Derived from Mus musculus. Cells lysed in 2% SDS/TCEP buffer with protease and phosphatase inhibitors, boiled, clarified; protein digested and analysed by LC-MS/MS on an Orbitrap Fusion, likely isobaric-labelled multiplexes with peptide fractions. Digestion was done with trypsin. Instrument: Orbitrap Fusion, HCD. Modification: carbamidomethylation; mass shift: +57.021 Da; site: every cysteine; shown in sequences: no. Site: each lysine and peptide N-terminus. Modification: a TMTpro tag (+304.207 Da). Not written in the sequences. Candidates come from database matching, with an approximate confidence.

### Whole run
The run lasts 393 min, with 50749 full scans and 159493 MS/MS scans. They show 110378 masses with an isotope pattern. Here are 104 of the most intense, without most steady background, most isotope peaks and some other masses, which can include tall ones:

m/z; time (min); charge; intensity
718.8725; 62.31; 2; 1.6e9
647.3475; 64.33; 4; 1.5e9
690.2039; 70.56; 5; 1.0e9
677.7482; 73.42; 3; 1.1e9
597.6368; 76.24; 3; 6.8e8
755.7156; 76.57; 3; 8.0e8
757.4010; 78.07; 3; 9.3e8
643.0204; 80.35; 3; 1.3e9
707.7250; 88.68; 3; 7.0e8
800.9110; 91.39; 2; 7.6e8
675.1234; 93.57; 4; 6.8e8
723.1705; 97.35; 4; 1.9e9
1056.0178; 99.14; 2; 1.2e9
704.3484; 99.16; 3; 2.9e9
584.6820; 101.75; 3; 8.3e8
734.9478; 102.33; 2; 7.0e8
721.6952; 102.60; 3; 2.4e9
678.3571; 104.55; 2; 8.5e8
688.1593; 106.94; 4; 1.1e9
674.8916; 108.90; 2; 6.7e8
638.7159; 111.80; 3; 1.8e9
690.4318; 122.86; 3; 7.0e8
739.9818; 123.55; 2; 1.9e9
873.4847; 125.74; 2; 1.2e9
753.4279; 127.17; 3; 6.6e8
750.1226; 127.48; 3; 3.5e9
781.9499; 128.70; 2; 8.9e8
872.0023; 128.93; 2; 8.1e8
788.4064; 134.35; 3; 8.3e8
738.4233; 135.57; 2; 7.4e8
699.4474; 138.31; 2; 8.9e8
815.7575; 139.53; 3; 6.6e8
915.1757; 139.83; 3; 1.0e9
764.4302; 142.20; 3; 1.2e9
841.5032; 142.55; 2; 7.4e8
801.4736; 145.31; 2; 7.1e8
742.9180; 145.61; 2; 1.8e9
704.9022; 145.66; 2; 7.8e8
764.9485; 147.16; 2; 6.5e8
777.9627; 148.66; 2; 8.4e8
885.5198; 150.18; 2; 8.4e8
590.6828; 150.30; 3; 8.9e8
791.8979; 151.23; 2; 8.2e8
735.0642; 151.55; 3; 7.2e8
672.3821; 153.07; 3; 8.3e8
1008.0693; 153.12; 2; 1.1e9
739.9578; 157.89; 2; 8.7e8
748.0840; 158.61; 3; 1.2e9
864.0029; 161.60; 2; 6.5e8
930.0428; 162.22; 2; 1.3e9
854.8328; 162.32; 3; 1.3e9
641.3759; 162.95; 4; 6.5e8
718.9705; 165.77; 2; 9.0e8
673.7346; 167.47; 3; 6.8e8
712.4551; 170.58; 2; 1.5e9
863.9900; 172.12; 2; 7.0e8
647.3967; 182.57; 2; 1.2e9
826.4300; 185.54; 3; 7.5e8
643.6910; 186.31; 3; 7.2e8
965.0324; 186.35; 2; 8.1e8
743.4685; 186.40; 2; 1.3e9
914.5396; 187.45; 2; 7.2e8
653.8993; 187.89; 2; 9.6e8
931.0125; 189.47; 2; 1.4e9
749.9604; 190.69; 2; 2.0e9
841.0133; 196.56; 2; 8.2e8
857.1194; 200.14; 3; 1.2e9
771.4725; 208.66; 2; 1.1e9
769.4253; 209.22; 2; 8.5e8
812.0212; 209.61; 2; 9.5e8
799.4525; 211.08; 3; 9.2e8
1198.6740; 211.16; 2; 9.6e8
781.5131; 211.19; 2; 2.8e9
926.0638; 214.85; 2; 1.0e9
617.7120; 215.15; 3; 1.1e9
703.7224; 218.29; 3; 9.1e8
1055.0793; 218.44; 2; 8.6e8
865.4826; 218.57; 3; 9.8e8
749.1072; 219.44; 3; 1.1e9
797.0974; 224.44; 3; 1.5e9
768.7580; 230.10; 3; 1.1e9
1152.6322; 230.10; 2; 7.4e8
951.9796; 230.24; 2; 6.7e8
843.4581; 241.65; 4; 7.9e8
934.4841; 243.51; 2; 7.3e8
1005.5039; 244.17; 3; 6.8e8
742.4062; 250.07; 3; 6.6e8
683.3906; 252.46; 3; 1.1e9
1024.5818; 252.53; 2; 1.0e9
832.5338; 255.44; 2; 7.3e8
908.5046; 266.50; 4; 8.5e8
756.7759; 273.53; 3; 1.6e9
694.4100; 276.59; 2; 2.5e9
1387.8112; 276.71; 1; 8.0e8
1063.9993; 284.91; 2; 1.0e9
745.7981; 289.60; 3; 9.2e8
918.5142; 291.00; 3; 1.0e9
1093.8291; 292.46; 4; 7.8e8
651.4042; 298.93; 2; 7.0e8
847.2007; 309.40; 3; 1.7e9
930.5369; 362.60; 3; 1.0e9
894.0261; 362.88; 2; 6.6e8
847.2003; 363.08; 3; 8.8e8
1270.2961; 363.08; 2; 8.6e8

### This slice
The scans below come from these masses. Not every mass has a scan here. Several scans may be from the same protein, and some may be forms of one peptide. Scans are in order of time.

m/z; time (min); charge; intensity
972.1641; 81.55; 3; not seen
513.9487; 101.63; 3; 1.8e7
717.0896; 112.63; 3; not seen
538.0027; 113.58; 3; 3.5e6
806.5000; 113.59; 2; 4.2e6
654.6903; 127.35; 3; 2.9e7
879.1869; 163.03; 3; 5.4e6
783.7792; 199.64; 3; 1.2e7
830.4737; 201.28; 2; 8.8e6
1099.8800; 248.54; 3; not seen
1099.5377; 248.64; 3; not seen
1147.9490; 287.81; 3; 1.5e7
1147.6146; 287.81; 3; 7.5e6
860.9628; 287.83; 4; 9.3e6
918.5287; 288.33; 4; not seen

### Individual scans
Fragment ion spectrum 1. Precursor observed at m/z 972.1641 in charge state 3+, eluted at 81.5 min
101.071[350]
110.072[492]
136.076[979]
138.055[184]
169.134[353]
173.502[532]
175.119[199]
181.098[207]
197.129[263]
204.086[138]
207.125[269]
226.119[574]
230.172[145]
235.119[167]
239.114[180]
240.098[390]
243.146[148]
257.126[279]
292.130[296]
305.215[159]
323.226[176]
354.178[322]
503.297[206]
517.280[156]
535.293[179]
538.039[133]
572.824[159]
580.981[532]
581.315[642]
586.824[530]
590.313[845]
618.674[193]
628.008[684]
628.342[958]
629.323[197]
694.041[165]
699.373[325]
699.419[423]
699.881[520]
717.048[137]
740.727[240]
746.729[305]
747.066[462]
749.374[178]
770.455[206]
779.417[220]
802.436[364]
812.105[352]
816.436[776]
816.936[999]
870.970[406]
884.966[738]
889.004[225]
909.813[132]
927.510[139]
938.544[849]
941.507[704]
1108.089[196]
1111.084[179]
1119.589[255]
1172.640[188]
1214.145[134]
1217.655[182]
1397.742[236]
Fragment annotation: no assignments
Possible peptides: unknown

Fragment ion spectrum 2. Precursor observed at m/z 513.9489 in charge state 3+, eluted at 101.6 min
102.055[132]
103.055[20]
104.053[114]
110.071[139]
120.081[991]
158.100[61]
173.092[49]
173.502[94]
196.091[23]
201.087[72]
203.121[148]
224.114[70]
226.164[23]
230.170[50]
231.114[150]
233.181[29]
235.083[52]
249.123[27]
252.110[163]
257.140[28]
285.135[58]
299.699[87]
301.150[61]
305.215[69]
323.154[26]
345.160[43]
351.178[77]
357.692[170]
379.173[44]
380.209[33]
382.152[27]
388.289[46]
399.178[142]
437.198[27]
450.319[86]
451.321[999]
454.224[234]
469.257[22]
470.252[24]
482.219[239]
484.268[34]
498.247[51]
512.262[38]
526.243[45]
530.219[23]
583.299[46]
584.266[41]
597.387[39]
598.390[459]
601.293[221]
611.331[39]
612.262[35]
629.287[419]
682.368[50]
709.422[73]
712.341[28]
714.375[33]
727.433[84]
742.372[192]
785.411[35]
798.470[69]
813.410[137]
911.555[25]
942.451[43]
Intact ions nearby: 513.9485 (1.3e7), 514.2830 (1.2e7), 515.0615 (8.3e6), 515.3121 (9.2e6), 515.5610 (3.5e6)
Fragment annotation:
451.321 y1 +K
226.164 y1++
598.390 y2 +F
299.699 y2++
727.433 y3 +E
813.410 b4
942.451 b5 +E
709.422 y3-H2O
102.055 Imm-E
104.053 Imm-M
120.081 Imm-F
305.215 intact tag
Possible peptides:
1. YTPM(+15.99)EFK (leaning, 65%)
2. other (doubtful, 35%)
Source protein: Semaphorin-5B (Sema5b, Q60519), if the peptide is right

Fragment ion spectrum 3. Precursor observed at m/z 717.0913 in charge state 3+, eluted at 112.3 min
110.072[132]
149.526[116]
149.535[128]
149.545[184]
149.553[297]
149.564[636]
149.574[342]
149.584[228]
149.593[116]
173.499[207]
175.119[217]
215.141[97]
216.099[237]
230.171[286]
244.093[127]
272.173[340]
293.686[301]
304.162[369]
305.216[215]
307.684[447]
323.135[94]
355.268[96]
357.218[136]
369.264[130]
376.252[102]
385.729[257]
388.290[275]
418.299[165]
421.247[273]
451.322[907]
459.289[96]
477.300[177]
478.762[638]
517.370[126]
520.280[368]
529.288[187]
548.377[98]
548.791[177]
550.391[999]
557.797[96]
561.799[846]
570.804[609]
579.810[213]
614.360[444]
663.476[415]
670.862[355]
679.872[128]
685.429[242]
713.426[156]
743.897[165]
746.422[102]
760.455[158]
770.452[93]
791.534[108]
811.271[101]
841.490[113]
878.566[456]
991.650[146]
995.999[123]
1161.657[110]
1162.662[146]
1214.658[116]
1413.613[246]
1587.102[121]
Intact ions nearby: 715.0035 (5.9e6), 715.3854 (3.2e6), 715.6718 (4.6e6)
Fragment annotation:
451.322 y1 +K
550.391 y2 +V
663.476 y3 +I
791.534 y4 +Q
878.566 y5 +S
991.650 y6 +L
376.252 b1 +A
477.300 b2 +T
614.360 b3 +H
307.684 b3++
713.426 b4 +V
357.218 b4++
770.452 b5 +G
385.729 b5++
841.490 b6 +A
421.247 b6++
478.762 b7++ +D
529.288 b8++ +T
579.810 b9++ +T
679.872 b11++ +LS
743.897 b12++ +Q
459.289 b2-H2O
520.280 b8-H2O++
570.804 b9-H2O++
670.862 b11-H2O++
215.141 internal TL
216.099 internal SQ
244.093 internal GAD
110.072 Imm-H
305.216 intact tag
Possible peptides:
1. ATHVGADTTLSQIVK (fairly confident, 90%)
Source protein: Copper-transporting ATPase 1 (Atp7a, Q64430)

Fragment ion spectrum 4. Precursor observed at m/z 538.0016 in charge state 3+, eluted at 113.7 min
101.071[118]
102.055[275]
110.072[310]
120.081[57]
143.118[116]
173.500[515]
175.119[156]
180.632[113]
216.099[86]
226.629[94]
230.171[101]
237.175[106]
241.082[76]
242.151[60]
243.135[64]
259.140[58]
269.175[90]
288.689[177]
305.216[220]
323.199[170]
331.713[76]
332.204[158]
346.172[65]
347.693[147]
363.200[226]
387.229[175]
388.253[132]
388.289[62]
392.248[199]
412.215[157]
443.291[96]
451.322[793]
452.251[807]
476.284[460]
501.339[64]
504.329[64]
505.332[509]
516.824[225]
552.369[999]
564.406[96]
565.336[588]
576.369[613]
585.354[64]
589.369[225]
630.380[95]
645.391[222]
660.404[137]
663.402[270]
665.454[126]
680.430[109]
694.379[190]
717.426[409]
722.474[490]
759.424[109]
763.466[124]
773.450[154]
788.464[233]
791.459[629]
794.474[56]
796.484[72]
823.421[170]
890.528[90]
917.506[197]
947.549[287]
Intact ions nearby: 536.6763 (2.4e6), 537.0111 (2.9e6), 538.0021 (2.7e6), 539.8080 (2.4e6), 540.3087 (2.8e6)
Fragment annotation:
451.322 y1 +K
552.369 y2 +T
665.454 y3 +I
722.474 y4 +G
392.248 b1 +S
505.332 b2 +I
576.369 b3 +A
663.402 b4 +S
791.459 b5 +Q
890.528 b6 +V
947.549 b7 +G
645.391 b4-H2O
773.450 b5-H2O
763.466 a5
101.071 Imm-Q
305.216 intact tag
Possible peptides:
1. SIASQVGITK (confident, 99%)
Source protein: Copper-transporting ATPase 1 (Atp7a, Q64430)

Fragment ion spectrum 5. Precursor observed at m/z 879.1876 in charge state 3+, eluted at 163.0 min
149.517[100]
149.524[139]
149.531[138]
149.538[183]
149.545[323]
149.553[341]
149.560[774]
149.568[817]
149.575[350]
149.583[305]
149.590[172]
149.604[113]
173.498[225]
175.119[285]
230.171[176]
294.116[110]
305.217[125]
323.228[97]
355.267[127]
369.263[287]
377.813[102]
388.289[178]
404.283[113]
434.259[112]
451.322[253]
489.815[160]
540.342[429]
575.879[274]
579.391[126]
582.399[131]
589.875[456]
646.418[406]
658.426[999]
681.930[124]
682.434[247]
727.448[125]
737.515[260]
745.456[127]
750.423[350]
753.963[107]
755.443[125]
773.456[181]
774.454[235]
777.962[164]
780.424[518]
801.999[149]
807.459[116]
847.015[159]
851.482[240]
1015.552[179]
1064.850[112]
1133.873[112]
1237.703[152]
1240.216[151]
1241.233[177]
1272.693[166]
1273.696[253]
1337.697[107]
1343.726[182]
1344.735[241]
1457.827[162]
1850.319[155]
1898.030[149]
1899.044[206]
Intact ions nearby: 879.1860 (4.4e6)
Fragment annotation:
175.119 y1 +R
658.426 y6
773.456 y7 +N(+0.98)
1015.552 y9 +NQ
1272.693 y12 +GSI
1343.726 y13 +A
1898.030 y19
737.515 b1 +K
369.263 b1++
489.815 b4++ +PGS
540.342 b5++ +T
589.875 b6++ +V
646.418 b7++ +I
681.930 b8++ +A
753.963 b10++ +GS
755.443 y7-H2O
745.456 b10-NH3++
801.999 b11-NH3++
305.217 intact tag
682.434 b8++ M+1
774.454 y7 M+1
1273.696 y12 M+1
1344.735 y13 M+1
1899.044 y19 M+1
Possible peptides:
1. KPGSTVIAGSINQN(+0.98)GSLLIR at M+1 (leaning, 80%)
2. other (doubtful, 20%)
Source protein: Copper-transporting ATPase 1 (Atp7a, Q64430), if the peptide is right

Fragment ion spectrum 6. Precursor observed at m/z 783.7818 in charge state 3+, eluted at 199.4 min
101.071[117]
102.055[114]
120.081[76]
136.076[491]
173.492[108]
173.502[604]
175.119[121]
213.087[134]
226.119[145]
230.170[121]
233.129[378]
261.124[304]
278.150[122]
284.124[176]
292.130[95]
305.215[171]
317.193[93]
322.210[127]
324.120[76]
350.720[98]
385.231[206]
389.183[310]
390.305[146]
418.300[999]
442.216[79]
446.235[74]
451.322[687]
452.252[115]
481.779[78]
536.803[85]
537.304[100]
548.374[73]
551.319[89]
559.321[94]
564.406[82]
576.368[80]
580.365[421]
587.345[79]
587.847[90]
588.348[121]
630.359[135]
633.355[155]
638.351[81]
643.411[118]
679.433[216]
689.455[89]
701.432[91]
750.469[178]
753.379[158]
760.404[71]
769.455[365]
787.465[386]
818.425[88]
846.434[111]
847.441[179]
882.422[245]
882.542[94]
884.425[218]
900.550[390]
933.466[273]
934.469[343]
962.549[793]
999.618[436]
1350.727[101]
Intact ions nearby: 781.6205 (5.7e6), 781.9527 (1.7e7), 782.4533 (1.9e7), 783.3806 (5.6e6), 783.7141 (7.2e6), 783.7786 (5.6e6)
Fragment annotation:
451.322 y1 +K
580.365 y2 +E
679.433 y3 +V
750.469 y4 +A
962.549 y6 +PD
481.779 y6++
1350.727 y9 +PYQ
418.300 b1 +L
643.411 b3 +PQ
787.465 b5 +GS
900.550 b6 +L
999.618 b7 +V
536.803 y7-H2O++
769.455 b5-H2O
882.542 b6-H2O
390.305 a1
213.087 internal PD
226.119 internal PQ
233.129 internal PY-CO
261.124 internal PY
284.124 internal PDA
292.130 internal YQ
389.183 internal PYQ
101.071 Imm-Q
102.055 Imm-E
136.076 Imm-Y
305.215 intact tag
537.304 y7-H2O++ M+1
Possible peptides:
1. LPQGSLVPYQPDAVEK (confident, 99%)
Source protein: FAD synthase (Flad1, Q8R123)

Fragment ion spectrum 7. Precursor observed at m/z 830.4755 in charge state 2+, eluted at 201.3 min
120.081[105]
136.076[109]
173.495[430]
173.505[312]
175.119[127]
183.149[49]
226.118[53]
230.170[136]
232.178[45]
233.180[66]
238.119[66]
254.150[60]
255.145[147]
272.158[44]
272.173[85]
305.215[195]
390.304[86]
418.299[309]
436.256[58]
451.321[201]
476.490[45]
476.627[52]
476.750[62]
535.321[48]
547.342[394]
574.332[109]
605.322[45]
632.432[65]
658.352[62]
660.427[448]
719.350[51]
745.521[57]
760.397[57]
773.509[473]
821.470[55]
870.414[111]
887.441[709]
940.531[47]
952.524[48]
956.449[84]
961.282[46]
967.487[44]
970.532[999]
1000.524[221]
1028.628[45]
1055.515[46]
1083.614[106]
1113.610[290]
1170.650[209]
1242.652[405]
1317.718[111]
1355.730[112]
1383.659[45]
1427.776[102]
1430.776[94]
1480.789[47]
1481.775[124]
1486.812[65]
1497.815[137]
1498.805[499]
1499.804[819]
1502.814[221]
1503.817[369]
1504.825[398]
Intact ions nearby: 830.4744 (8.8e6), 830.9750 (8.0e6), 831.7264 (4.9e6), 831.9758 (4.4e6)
Fragment annotation:
175.119 y1 +R
272.173 y2 +P
719.350 y6
887.441 y8 +PA
1000.524 y9 +I
1113.610 y10 +I
1242.652 y11 +E
418.299 b1 +L
547.342 b2 +E
660.427 b3 +I
773.509 b4 +I
1028.628 b7 +PAS
255.145 y2-NH3
870.414 y8-NH3
390.304 a1
632.432 a3
821.470 p-H2O++
254.150 internal ASL-H2O
272.158 internal ASL
305.215 intact tag
Possible peptides:
1. LEIIPASLSCPR (confident, 99%)
Source protein: C-X-C motif chemokine 10 (Cxcl10, P17515)

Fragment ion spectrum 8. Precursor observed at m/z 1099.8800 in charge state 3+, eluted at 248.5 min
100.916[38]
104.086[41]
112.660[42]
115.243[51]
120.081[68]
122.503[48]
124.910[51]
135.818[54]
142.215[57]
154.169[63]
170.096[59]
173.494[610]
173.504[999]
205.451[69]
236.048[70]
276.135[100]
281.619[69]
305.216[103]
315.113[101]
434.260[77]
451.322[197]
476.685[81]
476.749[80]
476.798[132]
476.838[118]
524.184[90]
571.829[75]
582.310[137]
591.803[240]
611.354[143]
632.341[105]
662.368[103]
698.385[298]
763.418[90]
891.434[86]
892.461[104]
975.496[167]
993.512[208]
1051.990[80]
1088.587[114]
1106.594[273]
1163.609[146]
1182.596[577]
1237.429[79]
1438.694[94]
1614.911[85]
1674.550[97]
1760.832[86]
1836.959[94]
Fragment annotation:
451.322 y1 +K
611.354 y2 +C
698.385 y3 +S
1182.596 y8
591.803 y8++
434.260 b1 +E
662.368 b3 +LD
763.418 b4 +T
892.461 b5 +E
993.512 b6 +T
1106.594 b7 +L
1163.609 b8 +G
975.496 b6-H2O
1088.587 b7-H2O
276.135 internal FQ
315.113 internal PGC
524.184 internal CTDF
120.081 Imm-F
305.216 intact tag
Possible peptides:
1. ELDTETLGTCTDFQVVPGCGISCK at M+2 (fairly confident, 90%)
Source protein: Copper-transporting ATPase 1 (Atp7a, Q64430)

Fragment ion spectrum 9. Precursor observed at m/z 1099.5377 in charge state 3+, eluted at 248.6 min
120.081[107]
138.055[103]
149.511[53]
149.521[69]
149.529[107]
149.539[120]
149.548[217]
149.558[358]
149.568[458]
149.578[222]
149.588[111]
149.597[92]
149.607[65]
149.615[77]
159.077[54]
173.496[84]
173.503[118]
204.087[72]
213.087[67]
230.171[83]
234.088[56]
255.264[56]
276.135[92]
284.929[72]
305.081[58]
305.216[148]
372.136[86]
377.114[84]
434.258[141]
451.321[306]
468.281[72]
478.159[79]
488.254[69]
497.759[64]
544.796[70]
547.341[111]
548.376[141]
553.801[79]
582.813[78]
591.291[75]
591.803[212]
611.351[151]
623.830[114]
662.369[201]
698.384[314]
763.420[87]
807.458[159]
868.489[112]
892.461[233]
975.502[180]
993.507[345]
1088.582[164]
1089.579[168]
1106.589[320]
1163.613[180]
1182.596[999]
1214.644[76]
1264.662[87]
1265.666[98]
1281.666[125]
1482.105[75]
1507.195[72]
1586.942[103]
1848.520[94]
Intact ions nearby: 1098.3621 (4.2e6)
Fragment annotation:
451.321 y1 +K
611.351 y2 +C
698.384 y3 +S
868.489 y5 +GI
1182.596 y8 +PGC
591.803 y8++
1281.666 y9 +V
434.258 b1 +E
547.341 b2 +L
662.369 b3 +D
763.420 b4 +T
892.461 b5 +E
993.507 b6 +T
1106.589 b7 +L
1163.613 b8 +G
1264.662 b9 +T
975.502 b6-H2O
1088.582 b7-H2O
159.077 internal GT
276.135 internal FQ
372.136 internal PGCG
377.114 internal CTD
478.159 internal TCTD
120.081 Imm-F
305.216 intact tag
1089.579 b7-H2O M+1
1265.666 b9 M+1
Possible peptides:
1. ELDTETLGTCTDFQVVPGCGISCK at M+1 (tentative, 50%)
2. ELDTETLGTCTDFQ(+0.98)VVPGCGISCK (tentative, 50%)
The 1 Da shift has two readings: isotope or deamidation.
Source protein: Copper-transporting ATPase 1 (Atp7a, Q64430)

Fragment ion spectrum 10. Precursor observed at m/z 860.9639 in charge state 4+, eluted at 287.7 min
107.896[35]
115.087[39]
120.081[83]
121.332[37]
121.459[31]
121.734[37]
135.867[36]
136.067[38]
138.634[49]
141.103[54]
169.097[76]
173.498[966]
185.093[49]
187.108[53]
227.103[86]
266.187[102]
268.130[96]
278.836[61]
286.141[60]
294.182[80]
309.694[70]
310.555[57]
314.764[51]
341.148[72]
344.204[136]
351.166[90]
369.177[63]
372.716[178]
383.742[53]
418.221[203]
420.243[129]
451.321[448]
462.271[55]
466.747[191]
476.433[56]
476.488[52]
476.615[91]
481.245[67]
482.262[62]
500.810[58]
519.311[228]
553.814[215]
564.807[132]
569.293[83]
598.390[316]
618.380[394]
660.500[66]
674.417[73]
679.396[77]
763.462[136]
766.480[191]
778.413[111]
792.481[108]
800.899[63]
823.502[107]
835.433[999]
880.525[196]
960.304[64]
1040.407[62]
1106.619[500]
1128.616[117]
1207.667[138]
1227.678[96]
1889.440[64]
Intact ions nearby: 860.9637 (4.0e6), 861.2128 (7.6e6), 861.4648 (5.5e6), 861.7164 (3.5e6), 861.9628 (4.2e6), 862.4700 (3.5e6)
Fragment annotation:
451.321 y1 +K
598.390 y2 +F
766.480 y4 +PA
383.742 y4++
823.502 y5 +G
880.525 y6 +G
1106.619 y8 +PE
553.814 y8++
1207.667 y9 +T
420.243 b1 +D
519.311 b2 +V
618.380 b3 +V
778.413 b4 +C
835.433 b5 +G
1128.616 b8 +PPV
1227.678 b9 +V
141.103 internal PA-CO
169.097 internal PA
185.093 internal SP
187.108 internal VS
227.103 internal PE
268.130 internal PST-H2O
286.141 internal PST
294.182 internal PPV
341.148 internal PEGG
120.081 Imm-F
Possible peptides:
1. DVVCGPPVVSFSPSTTISVTPEGGPAFK (confident, 99%)
Source protein: Secreted CD137 antigen (Tnfrsf9, Q8R037)

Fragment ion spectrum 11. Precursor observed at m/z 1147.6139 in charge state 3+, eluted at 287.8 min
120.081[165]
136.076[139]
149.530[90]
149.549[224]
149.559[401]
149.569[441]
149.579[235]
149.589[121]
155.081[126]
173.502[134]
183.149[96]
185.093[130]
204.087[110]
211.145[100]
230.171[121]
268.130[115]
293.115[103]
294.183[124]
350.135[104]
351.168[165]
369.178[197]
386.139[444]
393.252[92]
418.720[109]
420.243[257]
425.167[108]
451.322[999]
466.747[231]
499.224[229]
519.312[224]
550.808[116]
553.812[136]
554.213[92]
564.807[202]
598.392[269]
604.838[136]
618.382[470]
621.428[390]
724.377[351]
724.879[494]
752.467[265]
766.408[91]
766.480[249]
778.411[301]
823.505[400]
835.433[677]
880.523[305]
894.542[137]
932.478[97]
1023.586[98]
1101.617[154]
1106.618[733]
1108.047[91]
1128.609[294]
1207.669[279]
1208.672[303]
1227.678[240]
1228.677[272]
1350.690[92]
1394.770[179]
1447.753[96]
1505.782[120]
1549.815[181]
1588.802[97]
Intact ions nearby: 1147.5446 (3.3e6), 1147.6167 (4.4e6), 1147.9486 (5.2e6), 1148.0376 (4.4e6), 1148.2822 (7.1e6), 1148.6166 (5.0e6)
Same neutral mass as scan 10, in a different charge state and at about the same time. Recurring here: that scan's y1, y2, y4, y5, y6, y8, y8++ and y9.
Fragment annotation:
451.322 y1 +K
598.392 y2 +F
766.480 y4 +PA
823.505 y5 +G
880.523 y6 +G
1106.618 y8 +PE
553.812 y8++
1207.669 y9 +T
420.243 b1 +D
519.312 b2 +V
618.382 b3 +V
778.411 b4 +C
835.433 b5 +G
932.478 b6 +P
1128.609 b8 +PV
1227.678 b9 +V
155.081 internal GP
185.093 internal SP
294.183 internal PPV
393.252 internal PPVV
120.081 Imm-F
1208.672 y9 M+1
1228.677 b9 M+1
Possible peptides:
1. DVVCGPPVVSFSPSTTISVTPEGGPAFK (confident, 99%)
Source protein: Secreted CD137 antigen (Tnfrsf9, Q8R037)

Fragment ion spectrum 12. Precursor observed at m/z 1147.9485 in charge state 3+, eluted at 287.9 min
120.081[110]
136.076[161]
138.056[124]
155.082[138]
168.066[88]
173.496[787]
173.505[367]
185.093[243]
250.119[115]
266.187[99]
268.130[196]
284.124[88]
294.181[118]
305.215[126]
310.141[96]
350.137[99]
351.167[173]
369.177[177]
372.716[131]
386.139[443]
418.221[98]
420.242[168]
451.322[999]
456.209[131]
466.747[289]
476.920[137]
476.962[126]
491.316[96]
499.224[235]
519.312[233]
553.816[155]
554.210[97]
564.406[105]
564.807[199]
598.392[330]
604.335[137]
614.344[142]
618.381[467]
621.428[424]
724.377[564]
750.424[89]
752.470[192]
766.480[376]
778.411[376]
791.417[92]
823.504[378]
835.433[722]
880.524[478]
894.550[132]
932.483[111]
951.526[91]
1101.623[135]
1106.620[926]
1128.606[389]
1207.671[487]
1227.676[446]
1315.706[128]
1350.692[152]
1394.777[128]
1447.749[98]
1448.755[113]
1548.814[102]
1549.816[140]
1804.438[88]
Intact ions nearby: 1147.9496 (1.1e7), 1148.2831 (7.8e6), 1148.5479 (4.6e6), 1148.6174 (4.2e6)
Fragment annotation:
451.322 y1 +K
598.392 y2 +F
766.480 y4 +PA
823.504 y5 +G
880.524 y6 +G
1106.620 y8 +PE
553.816 y8++
1207.671 y9 +T
604.335 y9++
420.242 b1 +D
519.312 b2 +V
618.381 b3 +V
778.411 b4 +C
835.433 b5 +G
932.483 b6 +P
1128.606 b8 +PV
1227.676 b9 +V
1548.814 b12 +SFS
491.316 a2
155.082 internal GP
185.093 internal SP
284.124 internal PEG
294.181 internal PPV
120.081 Imm-F
305.215 intact tag
1549.816 b12 M+1
Possible peptides:
1. DVVCGPPVVSFSPSTTISVTPEGGPAFK at M+1 (confident, 99%)
Source protein: Secreted CD137 antigen (Tnfrsf9, Q8R037)

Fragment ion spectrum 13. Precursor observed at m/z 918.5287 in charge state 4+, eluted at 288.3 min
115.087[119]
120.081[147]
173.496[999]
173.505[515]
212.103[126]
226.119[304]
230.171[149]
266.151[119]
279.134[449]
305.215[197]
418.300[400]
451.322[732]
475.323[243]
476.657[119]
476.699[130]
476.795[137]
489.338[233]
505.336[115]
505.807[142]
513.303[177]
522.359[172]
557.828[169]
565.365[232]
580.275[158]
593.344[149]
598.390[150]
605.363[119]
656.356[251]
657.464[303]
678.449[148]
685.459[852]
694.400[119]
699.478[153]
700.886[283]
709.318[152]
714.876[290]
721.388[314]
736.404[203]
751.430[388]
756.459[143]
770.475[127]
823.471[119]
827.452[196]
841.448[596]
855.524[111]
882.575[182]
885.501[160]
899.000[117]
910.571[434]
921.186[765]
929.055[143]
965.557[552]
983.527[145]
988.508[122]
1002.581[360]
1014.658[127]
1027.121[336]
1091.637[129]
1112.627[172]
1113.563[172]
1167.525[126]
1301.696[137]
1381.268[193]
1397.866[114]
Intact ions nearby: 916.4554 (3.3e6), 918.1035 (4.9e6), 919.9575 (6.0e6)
Fragment annotation:
656.356 y7
965.557 y10 +PVL
1397.866 y11 +K
855.524 y14++ +AQL
929.055 y15++ +F
1027.121 y17++ +PV
1091.637 y18++ +E
1381.268 y24++
921.186 y24+++
418.300 b1 +L
475.323 b2 +G
685.459 b4 +PL
910.571 b6 +PQ
657.464 a4
882.575 a6
266.151 internal PPA
580.275 internal PPAAQD
120.081 Imm-F
305.215 intact tag
Possible peptides:
1. LGPLPQPPAAQDEPVFAQLKPVLGAANPAR (fairly confident, 90%)
Source protein: Krueppel-like factor 5 (Klf5, Q9Z0Z7)

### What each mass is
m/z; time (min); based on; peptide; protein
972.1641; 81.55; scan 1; unknown; -
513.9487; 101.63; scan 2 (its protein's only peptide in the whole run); YTPM(+15.99)EFK (uncertain); Sema5b, if the peptide is right (rests on one peptide)
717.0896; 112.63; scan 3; ATHVGADTTLSQIVK; Atp7a
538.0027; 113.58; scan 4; SIASQVGITK; Atp7a
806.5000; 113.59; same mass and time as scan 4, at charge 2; SIASQVGITK; Atp7a
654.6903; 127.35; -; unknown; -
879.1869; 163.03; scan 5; KPGSTVIAGSINQN(+0.98)GSLLIR at M+1 (uncertain); Atp7a, if the peptide is right
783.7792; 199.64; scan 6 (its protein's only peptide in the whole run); LPQGSLVPYQPDAVEK; Flad1 (rests on one peptide)
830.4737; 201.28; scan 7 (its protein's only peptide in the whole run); LEIIPASLSCPR; Cxcl10 (rests on one peptide)
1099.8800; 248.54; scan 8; ELDTETLGTCTDFQVVPGCGISCK at M+2; Atp7a
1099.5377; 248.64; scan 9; ELDTETLGTCTDFQVVPGCGISCK at M+1 (uncertain); Atp7a
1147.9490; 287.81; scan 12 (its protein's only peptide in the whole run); DVVCGPPVVSFSPSTTISVTPEGGPAFK at M+1; Tnfrsf9 (rests on one peptide)
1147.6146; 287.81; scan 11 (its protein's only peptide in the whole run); DVVCGPPVVSFSPSTTISVTPEGGPAFK; Tnfrsf9 (rests on one peptide)
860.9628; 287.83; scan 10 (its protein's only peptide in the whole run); DVVCGPPVVSFSPSTTISVTPEGGPAFK; Tnfrsf9 (rests on one peptide)
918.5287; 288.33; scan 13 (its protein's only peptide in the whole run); LGPLPQPPAAQDEPVFAQLKPVLGAANPAR; Klf5 (rests on one peptide)

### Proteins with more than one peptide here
- Scans 3, 4, 8 and 9: 3 peptides of Copper-transporting ATPase 1 (Atp7a, Q64430). These scans cover residues 895-909, 1090-1113 and 1254-1263 of its 1491 residues. Scan 5 may belong here too.